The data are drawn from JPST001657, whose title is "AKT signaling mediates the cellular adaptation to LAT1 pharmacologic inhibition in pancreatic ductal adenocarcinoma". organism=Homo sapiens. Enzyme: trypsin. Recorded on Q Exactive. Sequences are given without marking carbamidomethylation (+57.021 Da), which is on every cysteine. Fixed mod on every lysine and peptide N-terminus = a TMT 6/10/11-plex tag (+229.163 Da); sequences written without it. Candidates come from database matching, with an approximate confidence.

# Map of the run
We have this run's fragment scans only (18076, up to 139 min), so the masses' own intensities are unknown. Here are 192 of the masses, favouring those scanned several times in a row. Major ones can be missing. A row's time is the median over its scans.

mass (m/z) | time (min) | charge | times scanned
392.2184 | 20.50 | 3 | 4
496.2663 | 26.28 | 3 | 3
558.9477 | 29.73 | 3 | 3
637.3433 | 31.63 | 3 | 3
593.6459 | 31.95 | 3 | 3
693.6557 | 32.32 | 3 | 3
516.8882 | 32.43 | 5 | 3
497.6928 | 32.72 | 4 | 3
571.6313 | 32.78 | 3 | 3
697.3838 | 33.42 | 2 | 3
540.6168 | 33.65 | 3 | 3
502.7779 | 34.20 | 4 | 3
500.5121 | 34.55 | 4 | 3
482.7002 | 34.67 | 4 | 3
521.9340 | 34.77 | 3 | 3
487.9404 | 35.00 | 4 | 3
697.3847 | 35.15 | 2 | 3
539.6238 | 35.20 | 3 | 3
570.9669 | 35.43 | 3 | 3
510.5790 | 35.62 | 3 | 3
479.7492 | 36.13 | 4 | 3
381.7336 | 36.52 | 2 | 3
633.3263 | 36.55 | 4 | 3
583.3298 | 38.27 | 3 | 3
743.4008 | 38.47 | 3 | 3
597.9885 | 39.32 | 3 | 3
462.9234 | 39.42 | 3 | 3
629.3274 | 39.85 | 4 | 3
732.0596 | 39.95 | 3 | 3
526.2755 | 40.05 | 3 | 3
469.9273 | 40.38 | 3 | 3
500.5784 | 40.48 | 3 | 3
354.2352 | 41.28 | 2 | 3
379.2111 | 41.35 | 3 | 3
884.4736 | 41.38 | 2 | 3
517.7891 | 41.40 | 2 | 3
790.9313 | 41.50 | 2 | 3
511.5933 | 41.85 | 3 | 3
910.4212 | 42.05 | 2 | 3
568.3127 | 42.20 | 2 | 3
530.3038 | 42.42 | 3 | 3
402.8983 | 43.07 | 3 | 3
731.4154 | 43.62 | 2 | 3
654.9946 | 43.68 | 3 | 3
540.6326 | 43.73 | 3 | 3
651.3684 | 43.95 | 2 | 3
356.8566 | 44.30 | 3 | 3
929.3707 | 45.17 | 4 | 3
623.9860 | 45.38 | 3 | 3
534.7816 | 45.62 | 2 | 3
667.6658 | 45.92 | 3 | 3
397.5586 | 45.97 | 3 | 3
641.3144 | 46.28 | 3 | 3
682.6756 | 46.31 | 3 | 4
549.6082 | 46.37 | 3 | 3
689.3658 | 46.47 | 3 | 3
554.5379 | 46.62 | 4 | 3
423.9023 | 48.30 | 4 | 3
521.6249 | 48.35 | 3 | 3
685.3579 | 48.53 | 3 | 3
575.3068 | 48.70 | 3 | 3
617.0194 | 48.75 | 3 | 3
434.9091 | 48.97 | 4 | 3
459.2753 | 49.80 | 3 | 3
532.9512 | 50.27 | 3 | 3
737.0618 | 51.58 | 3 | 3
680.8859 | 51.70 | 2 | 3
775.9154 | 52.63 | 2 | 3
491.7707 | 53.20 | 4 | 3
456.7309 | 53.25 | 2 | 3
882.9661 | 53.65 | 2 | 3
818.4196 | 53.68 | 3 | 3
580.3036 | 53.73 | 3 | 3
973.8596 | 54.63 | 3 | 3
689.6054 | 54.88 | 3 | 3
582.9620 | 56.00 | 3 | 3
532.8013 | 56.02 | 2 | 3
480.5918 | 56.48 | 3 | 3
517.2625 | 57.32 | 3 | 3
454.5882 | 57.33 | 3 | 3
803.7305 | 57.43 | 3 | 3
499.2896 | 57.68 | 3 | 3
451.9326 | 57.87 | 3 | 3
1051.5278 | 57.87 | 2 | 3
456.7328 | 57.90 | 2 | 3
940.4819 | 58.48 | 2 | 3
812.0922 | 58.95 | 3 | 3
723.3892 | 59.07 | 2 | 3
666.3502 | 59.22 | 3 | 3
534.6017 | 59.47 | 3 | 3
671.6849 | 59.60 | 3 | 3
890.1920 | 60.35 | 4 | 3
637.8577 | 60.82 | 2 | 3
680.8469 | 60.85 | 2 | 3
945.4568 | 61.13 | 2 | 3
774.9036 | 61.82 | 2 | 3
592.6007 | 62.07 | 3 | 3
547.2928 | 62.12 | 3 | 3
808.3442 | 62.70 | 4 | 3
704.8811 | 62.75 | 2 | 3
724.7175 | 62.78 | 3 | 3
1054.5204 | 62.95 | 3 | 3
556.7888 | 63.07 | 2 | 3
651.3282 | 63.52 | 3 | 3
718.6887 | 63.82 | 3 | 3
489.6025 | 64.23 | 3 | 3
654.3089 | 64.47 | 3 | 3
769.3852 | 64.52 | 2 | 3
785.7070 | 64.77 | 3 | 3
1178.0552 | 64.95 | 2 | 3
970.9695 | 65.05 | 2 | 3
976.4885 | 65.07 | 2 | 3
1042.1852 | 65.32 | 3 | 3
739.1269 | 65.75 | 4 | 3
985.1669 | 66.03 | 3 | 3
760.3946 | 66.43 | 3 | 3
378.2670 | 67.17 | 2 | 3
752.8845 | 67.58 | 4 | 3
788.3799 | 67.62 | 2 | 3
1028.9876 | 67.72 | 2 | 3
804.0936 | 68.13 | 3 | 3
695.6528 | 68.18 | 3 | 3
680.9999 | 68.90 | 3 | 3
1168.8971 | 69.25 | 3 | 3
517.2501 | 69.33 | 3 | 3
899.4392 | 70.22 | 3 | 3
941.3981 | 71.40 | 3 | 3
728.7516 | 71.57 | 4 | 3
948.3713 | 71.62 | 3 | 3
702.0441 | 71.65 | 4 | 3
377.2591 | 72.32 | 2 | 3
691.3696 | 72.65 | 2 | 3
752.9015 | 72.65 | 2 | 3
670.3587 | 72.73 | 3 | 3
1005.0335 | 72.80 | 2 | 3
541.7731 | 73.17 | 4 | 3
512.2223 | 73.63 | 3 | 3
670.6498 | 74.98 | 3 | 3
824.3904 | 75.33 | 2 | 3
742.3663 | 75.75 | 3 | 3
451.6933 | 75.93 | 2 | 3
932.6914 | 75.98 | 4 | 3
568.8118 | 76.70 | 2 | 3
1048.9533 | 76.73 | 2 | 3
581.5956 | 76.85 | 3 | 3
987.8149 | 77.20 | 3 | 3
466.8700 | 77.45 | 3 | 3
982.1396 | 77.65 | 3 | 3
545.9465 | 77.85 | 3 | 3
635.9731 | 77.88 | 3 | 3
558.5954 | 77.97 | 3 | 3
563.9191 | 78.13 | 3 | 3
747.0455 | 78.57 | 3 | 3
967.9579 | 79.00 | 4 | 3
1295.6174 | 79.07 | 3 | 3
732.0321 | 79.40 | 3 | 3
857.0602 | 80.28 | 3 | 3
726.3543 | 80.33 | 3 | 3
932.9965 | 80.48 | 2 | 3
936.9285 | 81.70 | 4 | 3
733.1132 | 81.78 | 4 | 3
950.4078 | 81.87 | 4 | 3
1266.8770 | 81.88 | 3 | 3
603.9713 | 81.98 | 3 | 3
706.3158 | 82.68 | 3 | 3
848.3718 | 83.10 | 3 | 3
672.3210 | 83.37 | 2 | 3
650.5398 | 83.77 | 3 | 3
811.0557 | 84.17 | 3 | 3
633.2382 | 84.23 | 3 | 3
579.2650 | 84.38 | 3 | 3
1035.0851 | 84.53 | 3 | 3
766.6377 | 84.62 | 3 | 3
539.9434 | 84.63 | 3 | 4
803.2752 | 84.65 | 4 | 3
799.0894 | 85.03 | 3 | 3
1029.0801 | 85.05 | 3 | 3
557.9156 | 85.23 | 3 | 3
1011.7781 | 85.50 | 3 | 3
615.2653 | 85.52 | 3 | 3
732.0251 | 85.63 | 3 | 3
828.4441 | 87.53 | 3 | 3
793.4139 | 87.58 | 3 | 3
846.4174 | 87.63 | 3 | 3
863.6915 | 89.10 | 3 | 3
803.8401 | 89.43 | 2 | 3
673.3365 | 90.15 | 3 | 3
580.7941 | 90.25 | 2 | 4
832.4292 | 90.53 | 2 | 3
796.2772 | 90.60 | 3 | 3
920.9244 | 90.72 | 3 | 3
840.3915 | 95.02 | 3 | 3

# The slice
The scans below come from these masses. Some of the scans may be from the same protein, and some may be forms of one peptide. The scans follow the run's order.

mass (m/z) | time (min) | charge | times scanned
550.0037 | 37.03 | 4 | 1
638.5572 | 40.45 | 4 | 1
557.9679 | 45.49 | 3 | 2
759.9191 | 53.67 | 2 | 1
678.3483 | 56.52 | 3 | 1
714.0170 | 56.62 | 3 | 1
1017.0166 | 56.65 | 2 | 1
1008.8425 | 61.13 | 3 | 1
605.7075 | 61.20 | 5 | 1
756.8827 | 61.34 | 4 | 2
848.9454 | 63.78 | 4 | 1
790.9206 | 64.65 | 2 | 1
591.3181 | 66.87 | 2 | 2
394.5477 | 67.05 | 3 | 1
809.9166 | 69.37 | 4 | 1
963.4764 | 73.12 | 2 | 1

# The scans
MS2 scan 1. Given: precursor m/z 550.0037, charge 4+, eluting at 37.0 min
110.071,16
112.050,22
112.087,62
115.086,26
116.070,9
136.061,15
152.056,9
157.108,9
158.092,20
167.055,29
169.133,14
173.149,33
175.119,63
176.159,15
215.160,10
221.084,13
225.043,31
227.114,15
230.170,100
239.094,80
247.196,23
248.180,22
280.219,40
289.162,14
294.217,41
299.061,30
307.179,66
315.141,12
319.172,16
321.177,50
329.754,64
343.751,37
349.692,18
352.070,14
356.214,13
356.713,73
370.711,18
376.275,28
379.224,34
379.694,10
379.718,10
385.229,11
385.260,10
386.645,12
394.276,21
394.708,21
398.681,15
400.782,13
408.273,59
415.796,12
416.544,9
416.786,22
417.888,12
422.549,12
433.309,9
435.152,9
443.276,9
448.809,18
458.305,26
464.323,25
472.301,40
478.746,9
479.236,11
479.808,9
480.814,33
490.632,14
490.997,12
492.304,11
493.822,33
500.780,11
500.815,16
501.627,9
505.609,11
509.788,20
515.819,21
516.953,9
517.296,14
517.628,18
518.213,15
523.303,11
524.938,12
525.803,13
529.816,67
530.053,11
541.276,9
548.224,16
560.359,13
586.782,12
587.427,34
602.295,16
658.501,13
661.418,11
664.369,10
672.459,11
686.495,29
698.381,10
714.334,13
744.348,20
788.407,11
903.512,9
Peak labels: none made
Assignment: no confident match

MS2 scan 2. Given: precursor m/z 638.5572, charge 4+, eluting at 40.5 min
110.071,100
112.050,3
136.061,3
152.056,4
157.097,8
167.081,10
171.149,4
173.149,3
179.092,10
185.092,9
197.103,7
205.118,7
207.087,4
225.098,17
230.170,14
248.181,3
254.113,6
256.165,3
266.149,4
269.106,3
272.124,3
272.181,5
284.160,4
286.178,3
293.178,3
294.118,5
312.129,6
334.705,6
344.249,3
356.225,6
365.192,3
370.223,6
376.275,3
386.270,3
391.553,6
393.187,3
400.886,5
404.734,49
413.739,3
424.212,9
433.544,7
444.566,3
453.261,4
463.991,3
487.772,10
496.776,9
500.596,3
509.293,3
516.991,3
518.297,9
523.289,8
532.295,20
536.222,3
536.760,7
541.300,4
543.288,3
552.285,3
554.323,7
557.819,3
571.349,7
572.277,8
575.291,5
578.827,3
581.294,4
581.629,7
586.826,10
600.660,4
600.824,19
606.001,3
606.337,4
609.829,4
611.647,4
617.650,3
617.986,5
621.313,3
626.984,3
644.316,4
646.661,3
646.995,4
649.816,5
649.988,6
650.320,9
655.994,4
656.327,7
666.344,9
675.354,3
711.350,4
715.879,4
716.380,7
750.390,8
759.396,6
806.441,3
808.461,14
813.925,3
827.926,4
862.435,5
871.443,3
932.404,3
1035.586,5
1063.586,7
Peak labels: 110.071 = Imm-H, 157.097 = int. PS-CO, 167.081 = int. PS-H2O, 185.092 = int. PS, 197.103 = int. SH-CO, 205.118 = y2, 207.087 = int. SH-H2O, 225.098 = int. SH, 230.170 = intact tag, 254.113 = int. SPS-H2O, 266.149 = int. PSV-H2O, 269.106 = int. HM, 272.124 = int. SPS, 284.160 = int. PSV, 286.178 = b3++, 294.118 = int. SHS-H2O, 312.129 = int. SHS, 334.705 = b4++, 370.223 = b5++, 386.270 = b1, 393.187 = int. PSAH, 404.734 = b6-H3PO4++, 433.544 = b10+++, 453.261 = b7-H3PO4++, 496.776 = b8-H3PO4++, 532.295 = b9-H3PO4++, 536.760 = b8-H2O++, 554.323 = b3-NH3, 571.349 = b3, 572.277 = b9-H2O++, 600.824 = b10-H3PO4++, 649.816 = b10++, 666.344 = b11-H3PO4++, 715.879 = b12-H3PO4++, 716.380 = b12-H3PO4++ isotope, 759.396 = b13-H3PO4++, 808.461 = b6-H3PO4, 827.926 = b14-H3PO4++, 871.443 = b15-H3PO4++, 1063.586 = b9-H3PO4
Assignment: RGQPAS(ph)PSAHMVSHSHSPSVVS
Estimated probability: 0.99

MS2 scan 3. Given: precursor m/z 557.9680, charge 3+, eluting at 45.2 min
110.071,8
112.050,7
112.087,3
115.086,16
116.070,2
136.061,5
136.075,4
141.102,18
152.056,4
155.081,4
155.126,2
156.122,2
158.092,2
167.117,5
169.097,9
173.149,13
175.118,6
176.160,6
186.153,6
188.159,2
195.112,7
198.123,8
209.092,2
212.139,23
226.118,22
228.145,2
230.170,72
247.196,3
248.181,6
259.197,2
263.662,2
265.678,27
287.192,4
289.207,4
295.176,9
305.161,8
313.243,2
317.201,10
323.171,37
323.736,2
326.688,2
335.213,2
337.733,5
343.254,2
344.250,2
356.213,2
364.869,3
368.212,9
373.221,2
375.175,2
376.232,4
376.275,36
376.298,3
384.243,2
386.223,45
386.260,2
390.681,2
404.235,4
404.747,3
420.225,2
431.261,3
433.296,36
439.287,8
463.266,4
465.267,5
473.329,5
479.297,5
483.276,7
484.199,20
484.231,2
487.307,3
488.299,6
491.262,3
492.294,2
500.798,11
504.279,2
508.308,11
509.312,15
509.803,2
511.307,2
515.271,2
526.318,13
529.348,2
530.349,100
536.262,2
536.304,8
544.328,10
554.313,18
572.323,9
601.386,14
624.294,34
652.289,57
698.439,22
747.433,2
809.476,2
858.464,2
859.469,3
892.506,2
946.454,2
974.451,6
Peak labels: 141.102 = int. PA-CO, 155.081 = int. PG, 167.117 = int. PP-CO, 169.097 = int. PA, 195.112 = int. PP, 198.123 = int. PQ-CO, 226.118 = int. PQ, 230.170 = intact tag, 265.678 = y3++, 289.207 = a1, 317.201 = b1, 323.171 = int. PPQ, 376.275 = y1, 386.223 = b2-H3PO4, 420.225 = int. PPQP, 433.296 = y2, 483.276 = b3-H3PO4, 484.199 = b2, 491.262 = int. PAPPQ, 530.349 = y3, 554.313 = b4-H3PO4, 601.386 = y4, 624.294 = a4, 652.289 = b4, 698.439 = y5, 809.476 = y6-NH3, 946.454 = a7, 974.451 = b7
Assignment: SS(ph)PAPPQPAPGK
Estimated probability: 0.99

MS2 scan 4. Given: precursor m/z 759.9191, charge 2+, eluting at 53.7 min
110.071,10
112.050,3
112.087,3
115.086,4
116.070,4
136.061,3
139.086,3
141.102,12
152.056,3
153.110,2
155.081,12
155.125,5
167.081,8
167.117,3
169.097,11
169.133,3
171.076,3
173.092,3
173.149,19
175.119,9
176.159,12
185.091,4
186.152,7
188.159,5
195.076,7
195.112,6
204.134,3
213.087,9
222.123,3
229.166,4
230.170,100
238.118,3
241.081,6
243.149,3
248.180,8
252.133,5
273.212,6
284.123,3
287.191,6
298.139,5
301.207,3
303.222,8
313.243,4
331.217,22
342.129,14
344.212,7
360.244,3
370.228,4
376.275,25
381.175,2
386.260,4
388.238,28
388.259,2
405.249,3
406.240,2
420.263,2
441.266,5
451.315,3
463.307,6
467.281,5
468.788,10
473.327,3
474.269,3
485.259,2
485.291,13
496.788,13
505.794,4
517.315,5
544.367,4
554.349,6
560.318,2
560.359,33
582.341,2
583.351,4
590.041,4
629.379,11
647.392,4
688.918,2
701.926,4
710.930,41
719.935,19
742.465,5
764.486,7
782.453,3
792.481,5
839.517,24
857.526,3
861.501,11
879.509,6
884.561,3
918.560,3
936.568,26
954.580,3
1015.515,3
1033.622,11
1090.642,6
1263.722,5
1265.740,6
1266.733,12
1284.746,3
Peak labels: 230.170 = intact tag, 252.133 = int. GPP, 303.222 = a1, 331.217 = b1, 360.244 = a2, 370.228 = b2-H2O, 376.275 = y1, 388.238 = b2, 405.249 = int. PPPI, 420.263 = y6-H3PO4++, 463.307 = y2, 467.281 = b3-H2O, 468.788 = y7-H3PO4++, 485.291 = b3, 517.315 = y8-H3PO4++, 554.349 = a4, 560.359 = y3, 582.341 = b4, 629.379 = y4-H3PO4, 710.930 = precursor-H3PO4++, 742.465 = y5-H3PO4, 764.486 = a6, 792.481 = b6, 839.517 = y6-H3PO4, 861.501 = b7-H3PO4, 936.568 = y7-H3PO4, 1033.622 = y8-H3PO4, 1090.642 = y9-H3PO4
Assignment: TGPPPIS(ph)PSK
Estimated probability: 0.99

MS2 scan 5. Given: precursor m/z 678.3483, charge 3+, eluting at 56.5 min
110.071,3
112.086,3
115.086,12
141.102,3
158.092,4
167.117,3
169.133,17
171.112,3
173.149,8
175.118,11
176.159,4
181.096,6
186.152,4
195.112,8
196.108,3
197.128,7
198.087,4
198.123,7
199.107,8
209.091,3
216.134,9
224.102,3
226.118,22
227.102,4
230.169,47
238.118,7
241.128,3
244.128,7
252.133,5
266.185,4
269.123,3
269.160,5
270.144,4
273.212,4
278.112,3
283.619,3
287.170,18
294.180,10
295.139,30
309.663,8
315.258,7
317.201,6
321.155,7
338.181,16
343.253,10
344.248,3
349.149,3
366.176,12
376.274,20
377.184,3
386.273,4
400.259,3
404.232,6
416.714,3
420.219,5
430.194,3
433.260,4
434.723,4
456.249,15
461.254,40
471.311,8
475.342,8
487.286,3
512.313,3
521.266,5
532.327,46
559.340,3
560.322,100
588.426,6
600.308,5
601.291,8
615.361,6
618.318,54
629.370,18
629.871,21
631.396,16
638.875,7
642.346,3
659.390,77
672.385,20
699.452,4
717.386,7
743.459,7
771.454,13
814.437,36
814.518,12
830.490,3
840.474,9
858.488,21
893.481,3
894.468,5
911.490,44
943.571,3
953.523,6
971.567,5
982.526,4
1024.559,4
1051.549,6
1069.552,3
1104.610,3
Peak labels: 112.086 = Imm-R-NH3, 158.092 = y1-NH3, 167.117 = int. PP-CO, 169.133 = int. VP-CO, 171.112 = int. PT-CO, 175.118 = y1, 181.096 = int. PT-H2O, 195.112 = int. PP, 197.128 = int. VP, 198.123 = int. PQ-CO, 199.107 = int. PT, 226.118 = int. PQ, 230.169 = intact tag, 244.128 = int. SGV, 252.133 = y5-H2O++, 270.144 = int. PTA, 294.180 = int. PPV, 309.663 = y6++, 317.201 = b1, 404.232 = b2, 420.219 = y4, 433.260 = a3, 456.249 = y9++, 461.254 = b3, 521.266 = y5, 532.327 = a4, 560.322 = b4, 600.308 = y6-H2O, 601.291 = y6-NH3, 618.318 = y6, 631.396 = a5, 659.390 = b5, 717.386 = y7, 814.437 = y8, 893.481 = y9-H2O, 894.468 = y9-NH3, 911.490 = y9, 953.523 = b8-H3PO4, 982.526 = y10, 1024.559 = b9-H3PO4, 1051.549 = y11-H3PO4
Assignment: SSGVVPQS(ph)APPVPTASSR
Estimated probability: 0.99

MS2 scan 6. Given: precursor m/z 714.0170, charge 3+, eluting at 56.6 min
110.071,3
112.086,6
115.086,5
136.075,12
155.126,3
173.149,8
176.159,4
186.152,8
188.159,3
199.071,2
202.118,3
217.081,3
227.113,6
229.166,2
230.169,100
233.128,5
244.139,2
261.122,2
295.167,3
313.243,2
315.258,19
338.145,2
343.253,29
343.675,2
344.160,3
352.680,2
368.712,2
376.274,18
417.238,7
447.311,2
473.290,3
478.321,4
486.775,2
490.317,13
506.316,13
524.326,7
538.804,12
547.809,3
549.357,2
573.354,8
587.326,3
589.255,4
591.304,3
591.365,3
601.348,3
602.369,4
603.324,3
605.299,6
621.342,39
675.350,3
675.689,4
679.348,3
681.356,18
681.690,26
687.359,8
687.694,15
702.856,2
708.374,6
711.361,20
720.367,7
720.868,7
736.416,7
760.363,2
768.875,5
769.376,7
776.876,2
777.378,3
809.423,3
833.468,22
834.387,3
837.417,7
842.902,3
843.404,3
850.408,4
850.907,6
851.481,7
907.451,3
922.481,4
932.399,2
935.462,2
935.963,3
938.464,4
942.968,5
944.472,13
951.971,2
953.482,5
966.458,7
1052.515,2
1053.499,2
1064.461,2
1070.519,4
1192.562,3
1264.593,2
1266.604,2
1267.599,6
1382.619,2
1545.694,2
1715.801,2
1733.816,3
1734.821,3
Peak labels: 112.086 = Imm-R-NH3, 136.075 = Imm-Y, 230.169 = intact tag, 315.258 = a1, 343.253 = b1, 368.712 = y4-H3PO4++, 376.274 = y1, 417.238 = y5-H3PO4++, 473.290 = y2-NH3, 478.321 = a2, 490.317 = y2, 506.316 = b2, 538.804 = y7-H3PO4++, 573.354 = y3-H3PO4, 711.361 = y10-H3PO4++, 736.416 = y4-H3PO4, 833.468 = y5-H3PO4, 834.387 = y4, 1052.515 = b7, 1070.519 = y6-NH3
Assignment: LYNSEESRPYT(ph)NK via the M+1 peak
Estimated probability: 0.80
Other possibilities: LYNSEES(ph)RPYTNK via the M+1 peak [0.10]
Same sequence; the site is what is uncertain.

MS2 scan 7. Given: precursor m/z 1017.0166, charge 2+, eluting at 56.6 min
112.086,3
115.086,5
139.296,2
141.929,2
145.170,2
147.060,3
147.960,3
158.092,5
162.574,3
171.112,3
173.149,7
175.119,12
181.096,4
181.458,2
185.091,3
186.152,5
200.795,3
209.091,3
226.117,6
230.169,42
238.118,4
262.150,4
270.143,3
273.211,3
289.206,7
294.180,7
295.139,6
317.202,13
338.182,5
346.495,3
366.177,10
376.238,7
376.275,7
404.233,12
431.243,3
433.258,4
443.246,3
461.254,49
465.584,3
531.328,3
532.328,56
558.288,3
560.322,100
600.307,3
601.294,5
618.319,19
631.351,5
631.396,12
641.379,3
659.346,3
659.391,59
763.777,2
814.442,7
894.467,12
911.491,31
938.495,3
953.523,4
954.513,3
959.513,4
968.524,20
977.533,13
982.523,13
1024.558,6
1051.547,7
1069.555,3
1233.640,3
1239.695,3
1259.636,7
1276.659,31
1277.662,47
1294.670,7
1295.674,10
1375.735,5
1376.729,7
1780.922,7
The same neutral mass as scan 5, at another charge and at about the same time. Shared peaks include scan 5's b3, b4, b5, y1, y6, y8, y9 and y10.
Peak labels: 112.086 = Imm-R-NH3, 158.092 = y1-NH3, 175.119 = y1, 226.117 = int. PQ, 230.169 = intact tag, 262.150 = y2, 270.143 = int. PTA, 289.206 = a1, 294.180 = int. PPV, 317.202 = b1, 376.238 = a2, 404.233 = b2, 433.258 = a3, 443.246 = b3-H2O, 461.254 = b3, 532.328 = a4, 560.322 = b4, 600.307 = y6-H2O, 601.294 = y6-NH3, 618.319 = y6, 631.396 = a5, 641.379 = b5-H2O, 659.391 = b5, 814.442 = y8, 894.467 = y9-NH3, 911.491 = y9, 953.523 = b8-H3PO4, 982.523 = y10, 1024.558 = b9-H3PO4, 1051.547 = y11-H3PO4, 1276.659 = y13-H3PO4, 1277.662 = y13-H3PO4 isotope, 1375.735 = y14-H3PO4, 1376.729 = y14-H3PO4 isotope
Assignment: SSGVVPQS(ph)APPVPTASSR
Estimated probability: 0.99

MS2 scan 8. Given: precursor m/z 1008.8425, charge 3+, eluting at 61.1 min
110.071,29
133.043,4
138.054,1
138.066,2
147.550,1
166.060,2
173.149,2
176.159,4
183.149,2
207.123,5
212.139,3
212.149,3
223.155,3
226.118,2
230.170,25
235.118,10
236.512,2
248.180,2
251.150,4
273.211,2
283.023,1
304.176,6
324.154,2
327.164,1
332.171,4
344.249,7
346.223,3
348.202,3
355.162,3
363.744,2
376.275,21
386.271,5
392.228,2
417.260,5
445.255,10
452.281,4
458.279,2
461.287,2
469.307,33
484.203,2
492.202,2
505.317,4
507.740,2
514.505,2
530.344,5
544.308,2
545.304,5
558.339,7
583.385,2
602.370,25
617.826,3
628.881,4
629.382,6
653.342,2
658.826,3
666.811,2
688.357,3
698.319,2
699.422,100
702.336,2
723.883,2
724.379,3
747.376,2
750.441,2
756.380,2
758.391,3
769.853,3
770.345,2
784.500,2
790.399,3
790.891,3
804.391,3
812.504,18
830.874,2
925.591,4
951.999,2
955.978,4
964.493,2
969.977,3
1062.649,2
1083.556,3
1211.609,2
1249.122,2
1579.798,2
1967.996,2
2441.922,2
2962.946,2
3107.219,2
Peak labels: 110.071 = Imm-H, 133.043 = Imm-C(cam), 207.123 = int. PH-CO, 223.155 = int. HI-CO, 226.118 = int. PQ, 230.170 = intact tag, 235.118 = int. PH, 251.150 = int. HI, 324.154 = int. PPE, 332.171 = int. PPH, 348.202 = int. PHI, 355.162 = int. PQE, 376.275 = y1, 386.271 = b1, 445.255 = int. PPHI, 461.287 = int. PHIL, 469.307 = b2-H3PO4, 484.203 = int. PQEE, 492.202 = int. CPPH, 505.317 = y2, 558.339 = int. PPHIL, 602.370 = y3, 628.881 = y9++, 629.382 = y9++ isotope, 699.422 = y4, 747.376 = b4-H2O, 812.504 = y5, 925.591 = y6, 1062.649 = y7, 1211.609 = b20-H3PO4++
Assignment: RT(ph)PTM(ox)PQEEAAACPPHILPPEK
Estimated probability: 0.95

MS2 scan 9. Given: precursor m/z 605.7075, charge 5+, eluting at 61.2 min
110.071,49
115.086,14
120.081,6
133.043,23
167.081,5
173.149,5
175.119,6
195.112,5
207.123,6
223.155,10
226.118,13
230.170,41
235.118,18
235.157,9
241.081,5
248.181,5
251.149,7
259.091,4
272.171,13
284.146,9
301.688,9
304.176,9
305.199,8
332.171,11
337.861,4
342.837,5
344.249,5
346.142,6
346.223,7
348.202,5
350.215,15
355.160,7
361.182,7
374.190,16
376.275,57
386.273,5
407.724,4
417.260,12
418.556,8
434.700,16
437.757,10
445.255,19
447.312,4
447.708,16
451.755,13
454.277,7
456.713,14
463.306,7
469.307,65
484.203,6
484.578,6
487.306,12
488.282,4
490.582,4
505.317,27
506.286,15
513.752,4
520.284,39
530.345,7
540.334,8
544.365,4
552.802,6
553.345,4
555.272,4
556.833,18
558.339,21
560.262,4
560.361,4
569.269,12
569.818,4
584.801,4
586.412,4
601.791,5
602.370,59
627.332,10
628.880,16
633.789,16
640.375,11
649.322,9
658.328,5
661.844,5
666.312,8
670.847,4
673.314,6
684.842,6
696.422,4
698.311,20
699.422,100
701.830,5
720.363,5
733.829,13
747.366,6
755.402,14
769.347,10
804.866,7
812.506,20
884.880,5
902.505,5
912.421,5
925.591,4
The same neutral mass as scan 8, at another charge and at about the same time. Recurring here: scan 8's b1, y1, y2, y3, y4, y5, y6 and y9++.
Peak labels: 110.071 = Imm-H, 133.043 = Imm-C(cam), 195.112 = int. PP, 207.123 = int. PH-CO, 223.155 = int. HI-CO, 226.118 = int. PQ, 230.170 = intact tag, 235.118 = int. PH, 235.157 = b2-H3PO4++, 241.081 = int. EE-H2O, 251.149 = int. HI, 259.091 = int. EE, 284.146 = b2++, 301.688 = y3++, 332.171 = int. PPH, 346.142 = int. PTM(ox), 348.202 = int. PHI, 350.215 = y4++, 355.160 = int. PQE, 374.190 = b4-H2O++, 376.275 = y1, 386.273 = b1, 407.724 = b5-H3PO4++, 445.255 = int. PPHI, 447.708 = b5-H2O++, 456.713 = b5++, 469.307 = b2-H3PO4, 484.203 = int. PQEE, 487.306 = y2-H2O, 505.317 = y2, 558.339 = int. PPHIL, 560.262 = b7-H2O++, 569.269 = b7++, 584.801 = b8-H3PO4++, 602.370 = y3, 628.880 = y9++, 633.789 = b8++, 649.322 = b9-H3PO4++, 684.842 = b10-H3PO4++, 698.311 = b9++, 699.422 = y4, 720.363 = b11-H3PO4++, 733.829 = b10++, 747.366 = b4-H2O, 769.347 = b11++, 804.866 = b12++, 812.506 = y5, 884.880 = b13++, 912.421 = b5, 925.591 = y6
Assignment: RT(ph)PTM(ox)PQEEAAACPPHILPPEK
Estimated probability: 0.99

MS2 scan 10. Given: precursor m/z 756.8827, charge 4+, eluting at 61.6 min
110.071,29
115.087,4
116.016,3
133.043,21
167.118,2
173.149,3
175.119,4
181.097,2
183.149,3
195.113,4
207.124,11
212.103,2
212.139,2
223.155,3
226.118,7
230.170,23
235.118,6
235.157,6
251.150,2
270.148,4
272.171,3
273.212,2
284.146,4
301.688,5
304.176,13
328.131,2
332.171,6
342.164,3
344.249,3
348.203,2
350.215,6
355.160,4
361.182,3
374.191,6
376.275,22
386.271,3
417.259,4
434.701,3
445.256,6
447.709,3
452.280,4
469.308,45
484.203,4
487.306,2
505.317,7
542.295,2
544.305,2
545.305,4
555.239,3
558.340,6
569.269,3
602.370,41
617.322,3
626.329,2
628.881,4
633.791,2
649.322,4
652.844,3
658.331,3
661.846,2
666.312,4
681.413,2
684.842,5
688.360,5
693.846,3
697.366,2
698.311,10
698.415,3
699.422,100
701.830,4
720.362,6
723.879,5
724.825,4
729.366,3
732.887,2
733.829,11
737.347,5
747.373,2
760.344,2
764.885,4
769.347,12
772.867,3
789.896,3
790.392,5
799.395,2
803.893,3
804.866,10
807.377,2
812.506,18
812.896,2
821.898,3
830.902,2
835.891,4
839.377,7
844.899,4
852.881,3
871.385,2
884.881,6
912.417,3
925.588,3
Same neutral mass as scan 9, in a different charge state and at about the same time. Shared peaks include scan 9's y2, y3, y3++, y4, y4++, y5, y6 and y9++.
Peak labels: 110.071 = Imm-H, 133.043 = Imm-C(cam), 167.118 = int. PP-CO, 195.113 = int. PP, 207.124 = int. PH-CO, 223.155 = int. HI-CO, 226.118 = int. PQ, 230.170 = intact tag, 235.118 = int. PH, 235.157 = b2-H3PO4++, 251.150 = int. HI, 284.146 = b2++, 301.688 = y3++, 332.171 = int. PPH, 348.203 = int. PHI, 350.215 = y4++, 355.160 = int. PQE, 374.191 = b4-H2O++, 376.275 = y1, 386.271 = b1, 445.256 = int. PPHI, 447.709 = b5-H2O++, 469.308 = b2-H3PO4, 484.203 = int. PQEE, 487.306 = y2-H2O, 505.317 = y2, 555.239 = int. PQEEA, 558.340 = int. PPHIL, 569.269 = b7++, 602.370 = y3, 628.881 = y9++, 633.791 = b8++, 649.322 = b9-H3PO4++, 681.413 = y4-H2O, 684.842 = b10-H3PO4++, 698.311 = b9++, 699.422 = y4, 720.362 = b11-H3PO4++, 724.825 = b10-H2O++, 733.829 = b10++, 747.373 = b4-H2O, 760.344 = b11-H2O++, 769.347 = b11++, 804.866 = b12++, 812.506 = y5, 835.891 = b13-H3PO4++, 884.881 = b13++, 912.417 = b5, 925.588 = y6
Assignment: RT(ph)PTM(ox)PQEEAAACPPHILPPEK
Estimated probability: 0.99

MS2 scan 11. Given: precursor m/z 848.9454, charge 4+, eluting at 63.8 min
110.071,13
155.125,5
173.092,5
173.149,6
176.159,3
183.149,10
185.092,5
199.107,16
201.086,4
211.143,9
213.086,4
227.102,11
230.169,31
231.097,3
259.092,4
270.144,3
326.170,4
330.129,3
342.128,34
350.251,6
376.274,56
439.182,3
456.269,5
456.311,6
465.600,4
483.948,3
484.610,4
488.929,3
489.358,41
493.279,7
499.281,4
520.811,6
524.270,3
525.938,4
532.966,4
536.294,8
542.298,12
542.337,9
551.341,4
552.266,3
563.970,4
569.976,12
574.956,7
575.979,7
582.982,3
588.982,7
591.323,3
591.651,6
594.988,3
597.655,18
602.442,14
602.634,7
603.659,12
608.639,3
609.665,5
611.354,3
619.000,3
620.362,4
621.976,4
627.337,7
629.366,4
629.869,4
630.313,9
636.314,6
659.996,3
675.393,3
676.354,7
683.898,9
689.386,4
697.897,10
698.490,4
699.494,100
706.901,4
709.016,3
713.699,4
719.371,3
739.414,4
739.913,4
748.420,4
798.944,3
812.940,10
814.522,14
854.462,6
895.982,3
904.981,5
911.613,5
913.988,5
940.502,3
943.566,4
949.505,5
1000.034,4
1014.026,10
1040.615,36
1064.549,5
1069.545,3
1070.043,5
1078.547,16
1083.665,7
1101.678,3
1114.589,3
Peak labels: 110.071 = Imm-H, 173.092 = int. TA, 183.149 = int. PL-CO, 185.092 = int. DP-CO, 199.107 = int. PE-CO, 201.086 = int. AE, 211.143 = int. PL, 213.086 = int. DP, 227.102 = int. PE, 230.169 = intact tag, 231.097 = int. TE, 259.092 = int. EE, 326.170 = int. EVP, 330.129 = int. AEE, 342.128 = int. PED, 350.251 = y4++, 376.274 = y1, 439.182 = int. PEDP, 456.311 = b4-H3PO4++, 489.358 = y2, 520.811 = y7++, 542.337 = b6-H3PO4++, 552.266 = int. PEDPL, 574.956 = b11+++, 591.323 = b6++, 602.442 = y3, 608.639 = b12+++, 629.366 = b8-H3PO4++, 629.869 = b8-H3PO4++ isotope, 697.897 = b9-H3PO4++, 699.494 = y4, 709.016 = b15+++, 748.420 = b10-H3PO4++, 812.940 = b11-H3PO4++, 814.522 = y5, 911.613 = b4-H3PO4, 913.988 = b13-H3PO4++, 943.566 = y6, 949.505 = b14-H3PO4++, 1014.026 = b15-H3PO4++, 1040.615 = y7, 1078.547 = b16-H3PO4++, 1083.665 = b6-H3PO4
Assignment: RKVS(ph)GDSSHTETTAEEVPEDPLLK
Estimated probability: 0.98

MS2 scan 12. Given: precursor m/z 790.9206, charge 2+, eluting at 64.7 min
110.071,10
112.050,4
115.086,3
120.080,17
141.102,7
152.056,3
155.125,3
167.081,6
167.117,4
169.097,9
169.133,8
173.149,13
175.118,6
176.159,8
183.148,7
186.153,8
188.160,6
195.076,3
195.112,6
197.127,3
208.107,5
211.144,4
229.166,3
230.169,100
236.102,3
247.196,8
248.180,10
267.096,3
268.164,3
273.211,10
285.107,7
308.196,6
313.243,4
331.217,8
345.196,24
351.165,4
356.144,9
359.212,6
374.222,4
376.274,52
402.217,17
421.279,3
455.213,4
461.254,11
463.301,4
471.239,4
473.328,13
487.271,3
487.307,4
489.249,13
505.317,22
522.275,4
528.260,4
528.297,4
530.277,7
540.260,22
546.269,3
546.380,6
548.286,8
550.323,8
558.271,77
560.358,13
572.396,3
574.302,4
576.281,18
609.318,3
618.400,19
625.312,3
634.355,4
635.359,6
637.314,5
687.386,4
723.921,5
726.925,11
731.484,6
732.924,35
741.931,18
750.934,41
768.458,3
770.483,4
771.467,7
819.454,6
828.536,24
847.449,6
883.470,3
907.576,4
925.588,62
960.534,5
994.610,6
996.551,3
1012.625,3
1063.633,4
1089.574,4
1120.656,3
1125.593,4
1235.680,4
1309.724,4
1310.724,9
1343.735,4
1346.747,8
Peak labels: 230.169 = intact tag, 308.196 = int. PPL, 345.196 = b1, 374.222 = a2, 376.274 = y1, 402.217 = b2, 421.279 = int. PPLL, 461.254 = a3, 463.301 = y6++, 471.239 = b3-H2O, 487.307 = y2-H2O, 489.249 = b3, 505.317 = y2, 550.323 = int. PPLLE, 558.271 = b4-H3PO4, 618.400 = y3, 731.484 = y4, 741.931 = precursor-H3PO4++, 828.536 = y5, 907.576 = y6-H2O, 925.588 = y6, 994.610 = y7-H3PO4
Assignment: DGSS(ph)PPLLEK
Estimated probability: 0.98

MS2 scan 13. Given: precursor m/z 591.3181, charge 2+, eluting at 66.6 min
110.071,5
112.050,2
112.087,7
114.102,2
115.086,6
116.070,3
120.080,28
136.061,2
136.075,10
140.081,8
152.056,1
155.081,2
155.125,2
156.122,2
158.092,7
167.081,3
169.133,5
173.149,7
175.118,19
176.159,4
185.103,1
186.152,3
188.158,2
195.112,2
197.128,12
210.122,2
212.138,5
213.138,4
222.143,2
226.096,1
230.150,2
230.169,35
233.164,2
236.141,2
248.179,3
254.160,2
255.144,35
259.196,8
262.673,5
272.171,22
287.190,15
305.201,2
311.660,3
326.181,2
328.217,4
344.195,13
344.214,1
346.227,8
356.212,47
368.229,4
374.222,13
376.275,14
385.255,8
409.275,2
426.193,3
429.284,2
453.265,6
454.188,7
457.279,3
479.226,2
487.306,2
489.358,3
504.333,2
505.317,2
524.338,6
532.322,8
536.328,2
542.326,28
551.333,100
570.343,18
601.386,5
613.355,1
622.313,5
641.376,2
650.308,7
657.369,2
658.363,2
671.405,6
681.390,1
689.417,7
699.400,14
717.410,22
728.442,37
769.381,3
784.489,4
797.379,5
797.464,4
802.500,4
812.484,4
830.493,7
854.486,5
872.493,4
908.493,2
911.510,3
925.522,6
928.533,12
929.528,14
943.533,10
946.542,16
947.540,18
Peak labels: 112.087 = Imm-R-NH3, 120.080 = Imm-F, 158.092 = y1-NH3, 175.118 = y1, 230.169 = intact tag, 254.160 = y2-H2O, 255.144 = y2-NH3, 259.196 = a1, 272.171 = y2, 287.190 = b1, 344.195 = int. PVF, 356.212 = b2-H3PO4, 368.229 = y3-NH3, 385.255 = y3, 426.193 = a2, 453.265 = b3-H3PO4, 454.188 = b2, 457.279 = int. PVFL, 532.322 = y4, 542.326 = precursor-H3PO4++, 622.313 = a4, 650.308 = b4, 699.400 = b5-H3PO4, 728.442 = y6, 769.381 = a5, 797.379 = b5, 797.464 = y7-H3PO4, 812.484 = b6-H3PO4
Assignment: GS(ph)PVFLPR
Estimated probability: 0.99

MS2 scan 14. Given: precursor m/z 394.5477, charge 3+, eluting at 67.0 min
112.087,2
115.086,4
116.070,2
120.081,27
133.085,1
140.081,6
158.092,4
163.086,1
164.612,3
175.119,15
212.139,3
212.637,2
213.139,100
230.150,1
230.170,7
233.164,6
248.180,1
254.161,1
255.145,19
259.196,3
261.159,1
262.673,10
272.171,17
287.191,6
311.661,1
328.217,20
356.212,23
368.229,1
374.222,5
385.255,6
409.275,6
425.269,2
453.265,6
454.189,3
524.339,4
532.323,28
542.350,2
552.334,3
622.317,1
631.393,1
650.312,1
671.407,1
Same neutral mass as scan 13, at another charge and at about the same time. Recurring here: scan 13's b1, b2, b4, y1, y2, y3 and y4.
Peak labels: 112.087 = Imm-R-NH3, 120.081 = Imm-F, 158.092 = y1-NH3, 175.119 = y1, 230.170 = intact tag, 233.164 = int. FL-CO, 254.161 = y2-H2O, 255.145 = y2-NH3, 259.196 = a1, 261.159 = int. FL, 272.171 = y2, 287.191 = b1, 356.212 = b2-H3PO4, 368.229 = y3-NH3, 385.255 = y3, 453.265 = b3-H3PO4, 454.189 = b2, 532.323 = y4, 552.334 = b4-H3PO4, 622.317 = a4, 631.393 = y5, 650.312 = b4
Assignment: GS(ph)PVFLPR
Estimated probability: 0.99

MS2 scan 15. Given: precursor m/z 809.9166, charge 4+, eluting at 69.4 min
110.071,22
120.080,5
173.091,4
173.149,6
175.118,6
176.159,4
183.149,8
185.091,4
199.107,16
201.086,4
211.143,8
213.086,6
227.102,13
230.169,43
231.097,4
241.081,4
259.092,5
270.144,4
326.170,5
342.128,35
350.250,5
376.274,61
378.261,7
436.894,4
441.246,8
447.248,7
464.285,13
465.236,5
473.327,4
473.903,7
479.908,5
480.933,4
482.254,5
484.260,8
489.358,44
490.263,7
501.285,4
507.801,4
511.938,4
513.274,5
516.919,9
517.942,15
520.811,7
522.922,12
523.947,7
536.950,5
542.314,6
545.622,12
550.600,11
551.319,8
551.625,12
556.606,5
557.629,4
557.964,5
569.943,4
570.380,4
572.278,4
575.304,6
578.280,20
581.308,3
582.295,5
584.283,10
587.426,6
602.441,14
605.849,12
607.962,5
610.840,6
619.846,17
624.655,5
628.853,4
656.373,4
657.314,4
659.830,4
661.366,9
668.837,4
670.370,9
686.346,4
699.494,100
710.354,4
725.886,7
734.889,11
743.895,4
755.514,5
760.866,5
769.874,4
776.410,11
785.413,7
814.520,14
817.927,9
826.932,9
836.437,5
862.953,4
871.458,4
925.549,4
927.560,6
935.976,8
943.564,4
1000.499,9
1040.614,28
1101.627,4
Against scan 11, the neutral mass is about 156.12 Da lighter. Shared peaks include that scan's y2, y3, y4, y4++, y5, y6, y7 and y7++. Moved by the same mass, divided by the ion's charge: that scan's b6++ to 513.274 (b5++ here), b11+++ to 522.922 (b10+++ here), b12+++ to 556.606 (b11+++ here).
Peak labels: 110.071 = Imm-H, 173.091 = int. TA, 183.149 = int. PL-CO, 185.091 = int. DP-CO, 199.107 = int. PE-CO, 201.086 = int. AE, 211.143 = int. PL, 213.086 = int. DP, 227.102 = int. PE, 230.169 = intact tag, 231.097 = int. TE, 241.081 = int. EE-H2O, 259.092 = int. EE, 326.170 = int. EVP, 342.128 = int. PED, 350.250 = y4++, 376.274 = y1, 378.261 = b3-H3PO4++, 447.248 = b4-NH3++, 464.285 = b5-H3PO4++, 479.908 = b9+++, 489.358 = y2, 507.801 = b6-H3PO4++, 513.274 = b5++, 520.811 = y7++, 522.922 = b10+++, 551.319 = b7-H3PO4++, 556.606 = b11+++, 587.426 = b1, 602.441 = y3, 619.846 = b8-H3PO4++, 659.830 = b8-H2O++, 668.837 = b8++, 670.370 = b9-H3PO4++, 699.494 = y4, 710.354 = b9-H2O++, 734.889 = b10-H3PO4++, 755.514 = b3-H3PO4, 814.520 = y5, 871.458 = b13-H3PO4++, 925.549 = y6-H2O, 927.560 = b5-H3PO4, 935.976 = b14-H3PO4++, 943.564 = y6, 1000.499 = b15-H3PO4++, 1040.614 = y7, 1101.627 = b7-H3PO4
Assignment: KVS(ph)GDSSHTETTAEEVPEDPLLK
Estimated probability: 0.99

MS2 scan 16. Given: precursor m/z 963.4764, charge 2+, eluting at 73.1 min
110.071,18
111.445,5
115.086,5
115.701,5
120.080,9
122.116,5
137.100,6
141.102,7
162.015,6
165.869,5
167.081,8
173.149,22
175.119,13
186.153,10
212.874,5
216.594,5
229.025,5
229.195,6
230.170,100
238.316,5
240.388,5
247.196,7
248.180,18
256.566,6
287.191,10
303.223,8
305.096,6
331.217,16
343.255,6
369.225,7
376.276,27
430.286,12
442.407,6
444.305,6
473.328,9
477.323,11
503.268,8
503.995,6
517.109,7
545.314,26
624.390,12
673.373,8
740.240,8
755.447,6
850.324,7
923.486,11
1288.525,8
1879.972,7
Peak labels: 110.071 = Imm-H, 120.080 = Imm-F, 230.170 = intact tag, 343.255 = b1, 376.276 = y1, 430.286 = b2, 545.314 = b3, 624.390 = y3
Assignment: ISDFHETY(ph)TFK
Estimated probability: 0.30
Other possibilities: ISDFHET(ph)YTFK [0.20]; something unlisted [0.50]
Same sequence; the site is what is uncertain.

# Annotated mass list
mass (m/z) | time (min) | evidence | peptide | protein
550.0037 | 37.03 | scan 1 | unknown | -
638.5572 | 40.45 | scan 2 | RGQPAS(ph)PSAHMVSHSHSPSVVS | VGLL4
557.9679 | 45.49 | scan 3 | SS(ph)PAPPQPAPGK | CDK12
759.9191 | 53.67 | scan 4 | TGPPPIS(ph)PSK | VGLL4
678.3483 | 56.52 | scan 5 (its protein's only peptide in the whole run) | SSGVVPQS(ph)APPVPTASSR | ETV3 (rests on one peptide)
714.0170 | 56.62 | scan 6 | LYNSEESRPYT(ph)NK via the M+1 peak (site uncertain) | CDK12
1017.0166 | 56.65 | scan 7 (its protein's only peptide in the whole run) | SSGVVPQS(ph)APPVPTASSR | ETV3 (rests on one peptide)
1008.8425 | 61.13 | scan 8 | RT(ph)PTM(ox)PQEEAAACPPHILPPEK | CDK12
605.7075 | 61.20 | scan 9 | RT(ph)PTM(ox)PQEEAAACPPHILPPEK | CDK12
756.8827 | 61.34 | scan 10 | RT(ph)PTM(ox)PQEEAAACPPHILPPEK | CDK12
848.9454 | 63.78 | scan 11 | RKVS(ph)GDSSHTETTAEEVPEDPLLK | BCOR
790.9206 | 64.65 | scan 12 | DGSS(ph)PPLLEK | BCOR
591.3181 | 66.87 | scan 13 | GS(ph)PVFLPR | CDK12
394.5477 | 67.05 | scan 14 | GS(ph)PVFLPR | CDK12
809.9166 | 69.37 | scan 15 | KVS(ph)GDSSHTETTAEEVPEDPLLK | BCOR
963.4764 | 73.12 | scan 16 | ISDFHETY(ph)TFK (only a guess) | BCOR, if the peptide is right

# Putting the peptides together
- Scans 2 and 4: 2 peptides of Transcription cofactor vestigial-like protein 4 (VGLL4, Q14135). These scans cover residues 46-55 and 269-290 of its 290 residues.
- Scans 3, 6, 8, 9, 10, 13 and 14: 4 peptides of Cyclin-dependent kinase 12 (CDK12, Q9NYV4). These scans cover residues 422-429, 883-895, 1082-1093 and 1243-1264 of its 1490 residues.
- Scans 11, 12 and 15: 3 peptides of BCL-6 corepressor (BCOR, Q6W2J9). These scans cover residues 420-429 and 1136-1159 of its 1755 residues. Scan 16 may belong here too.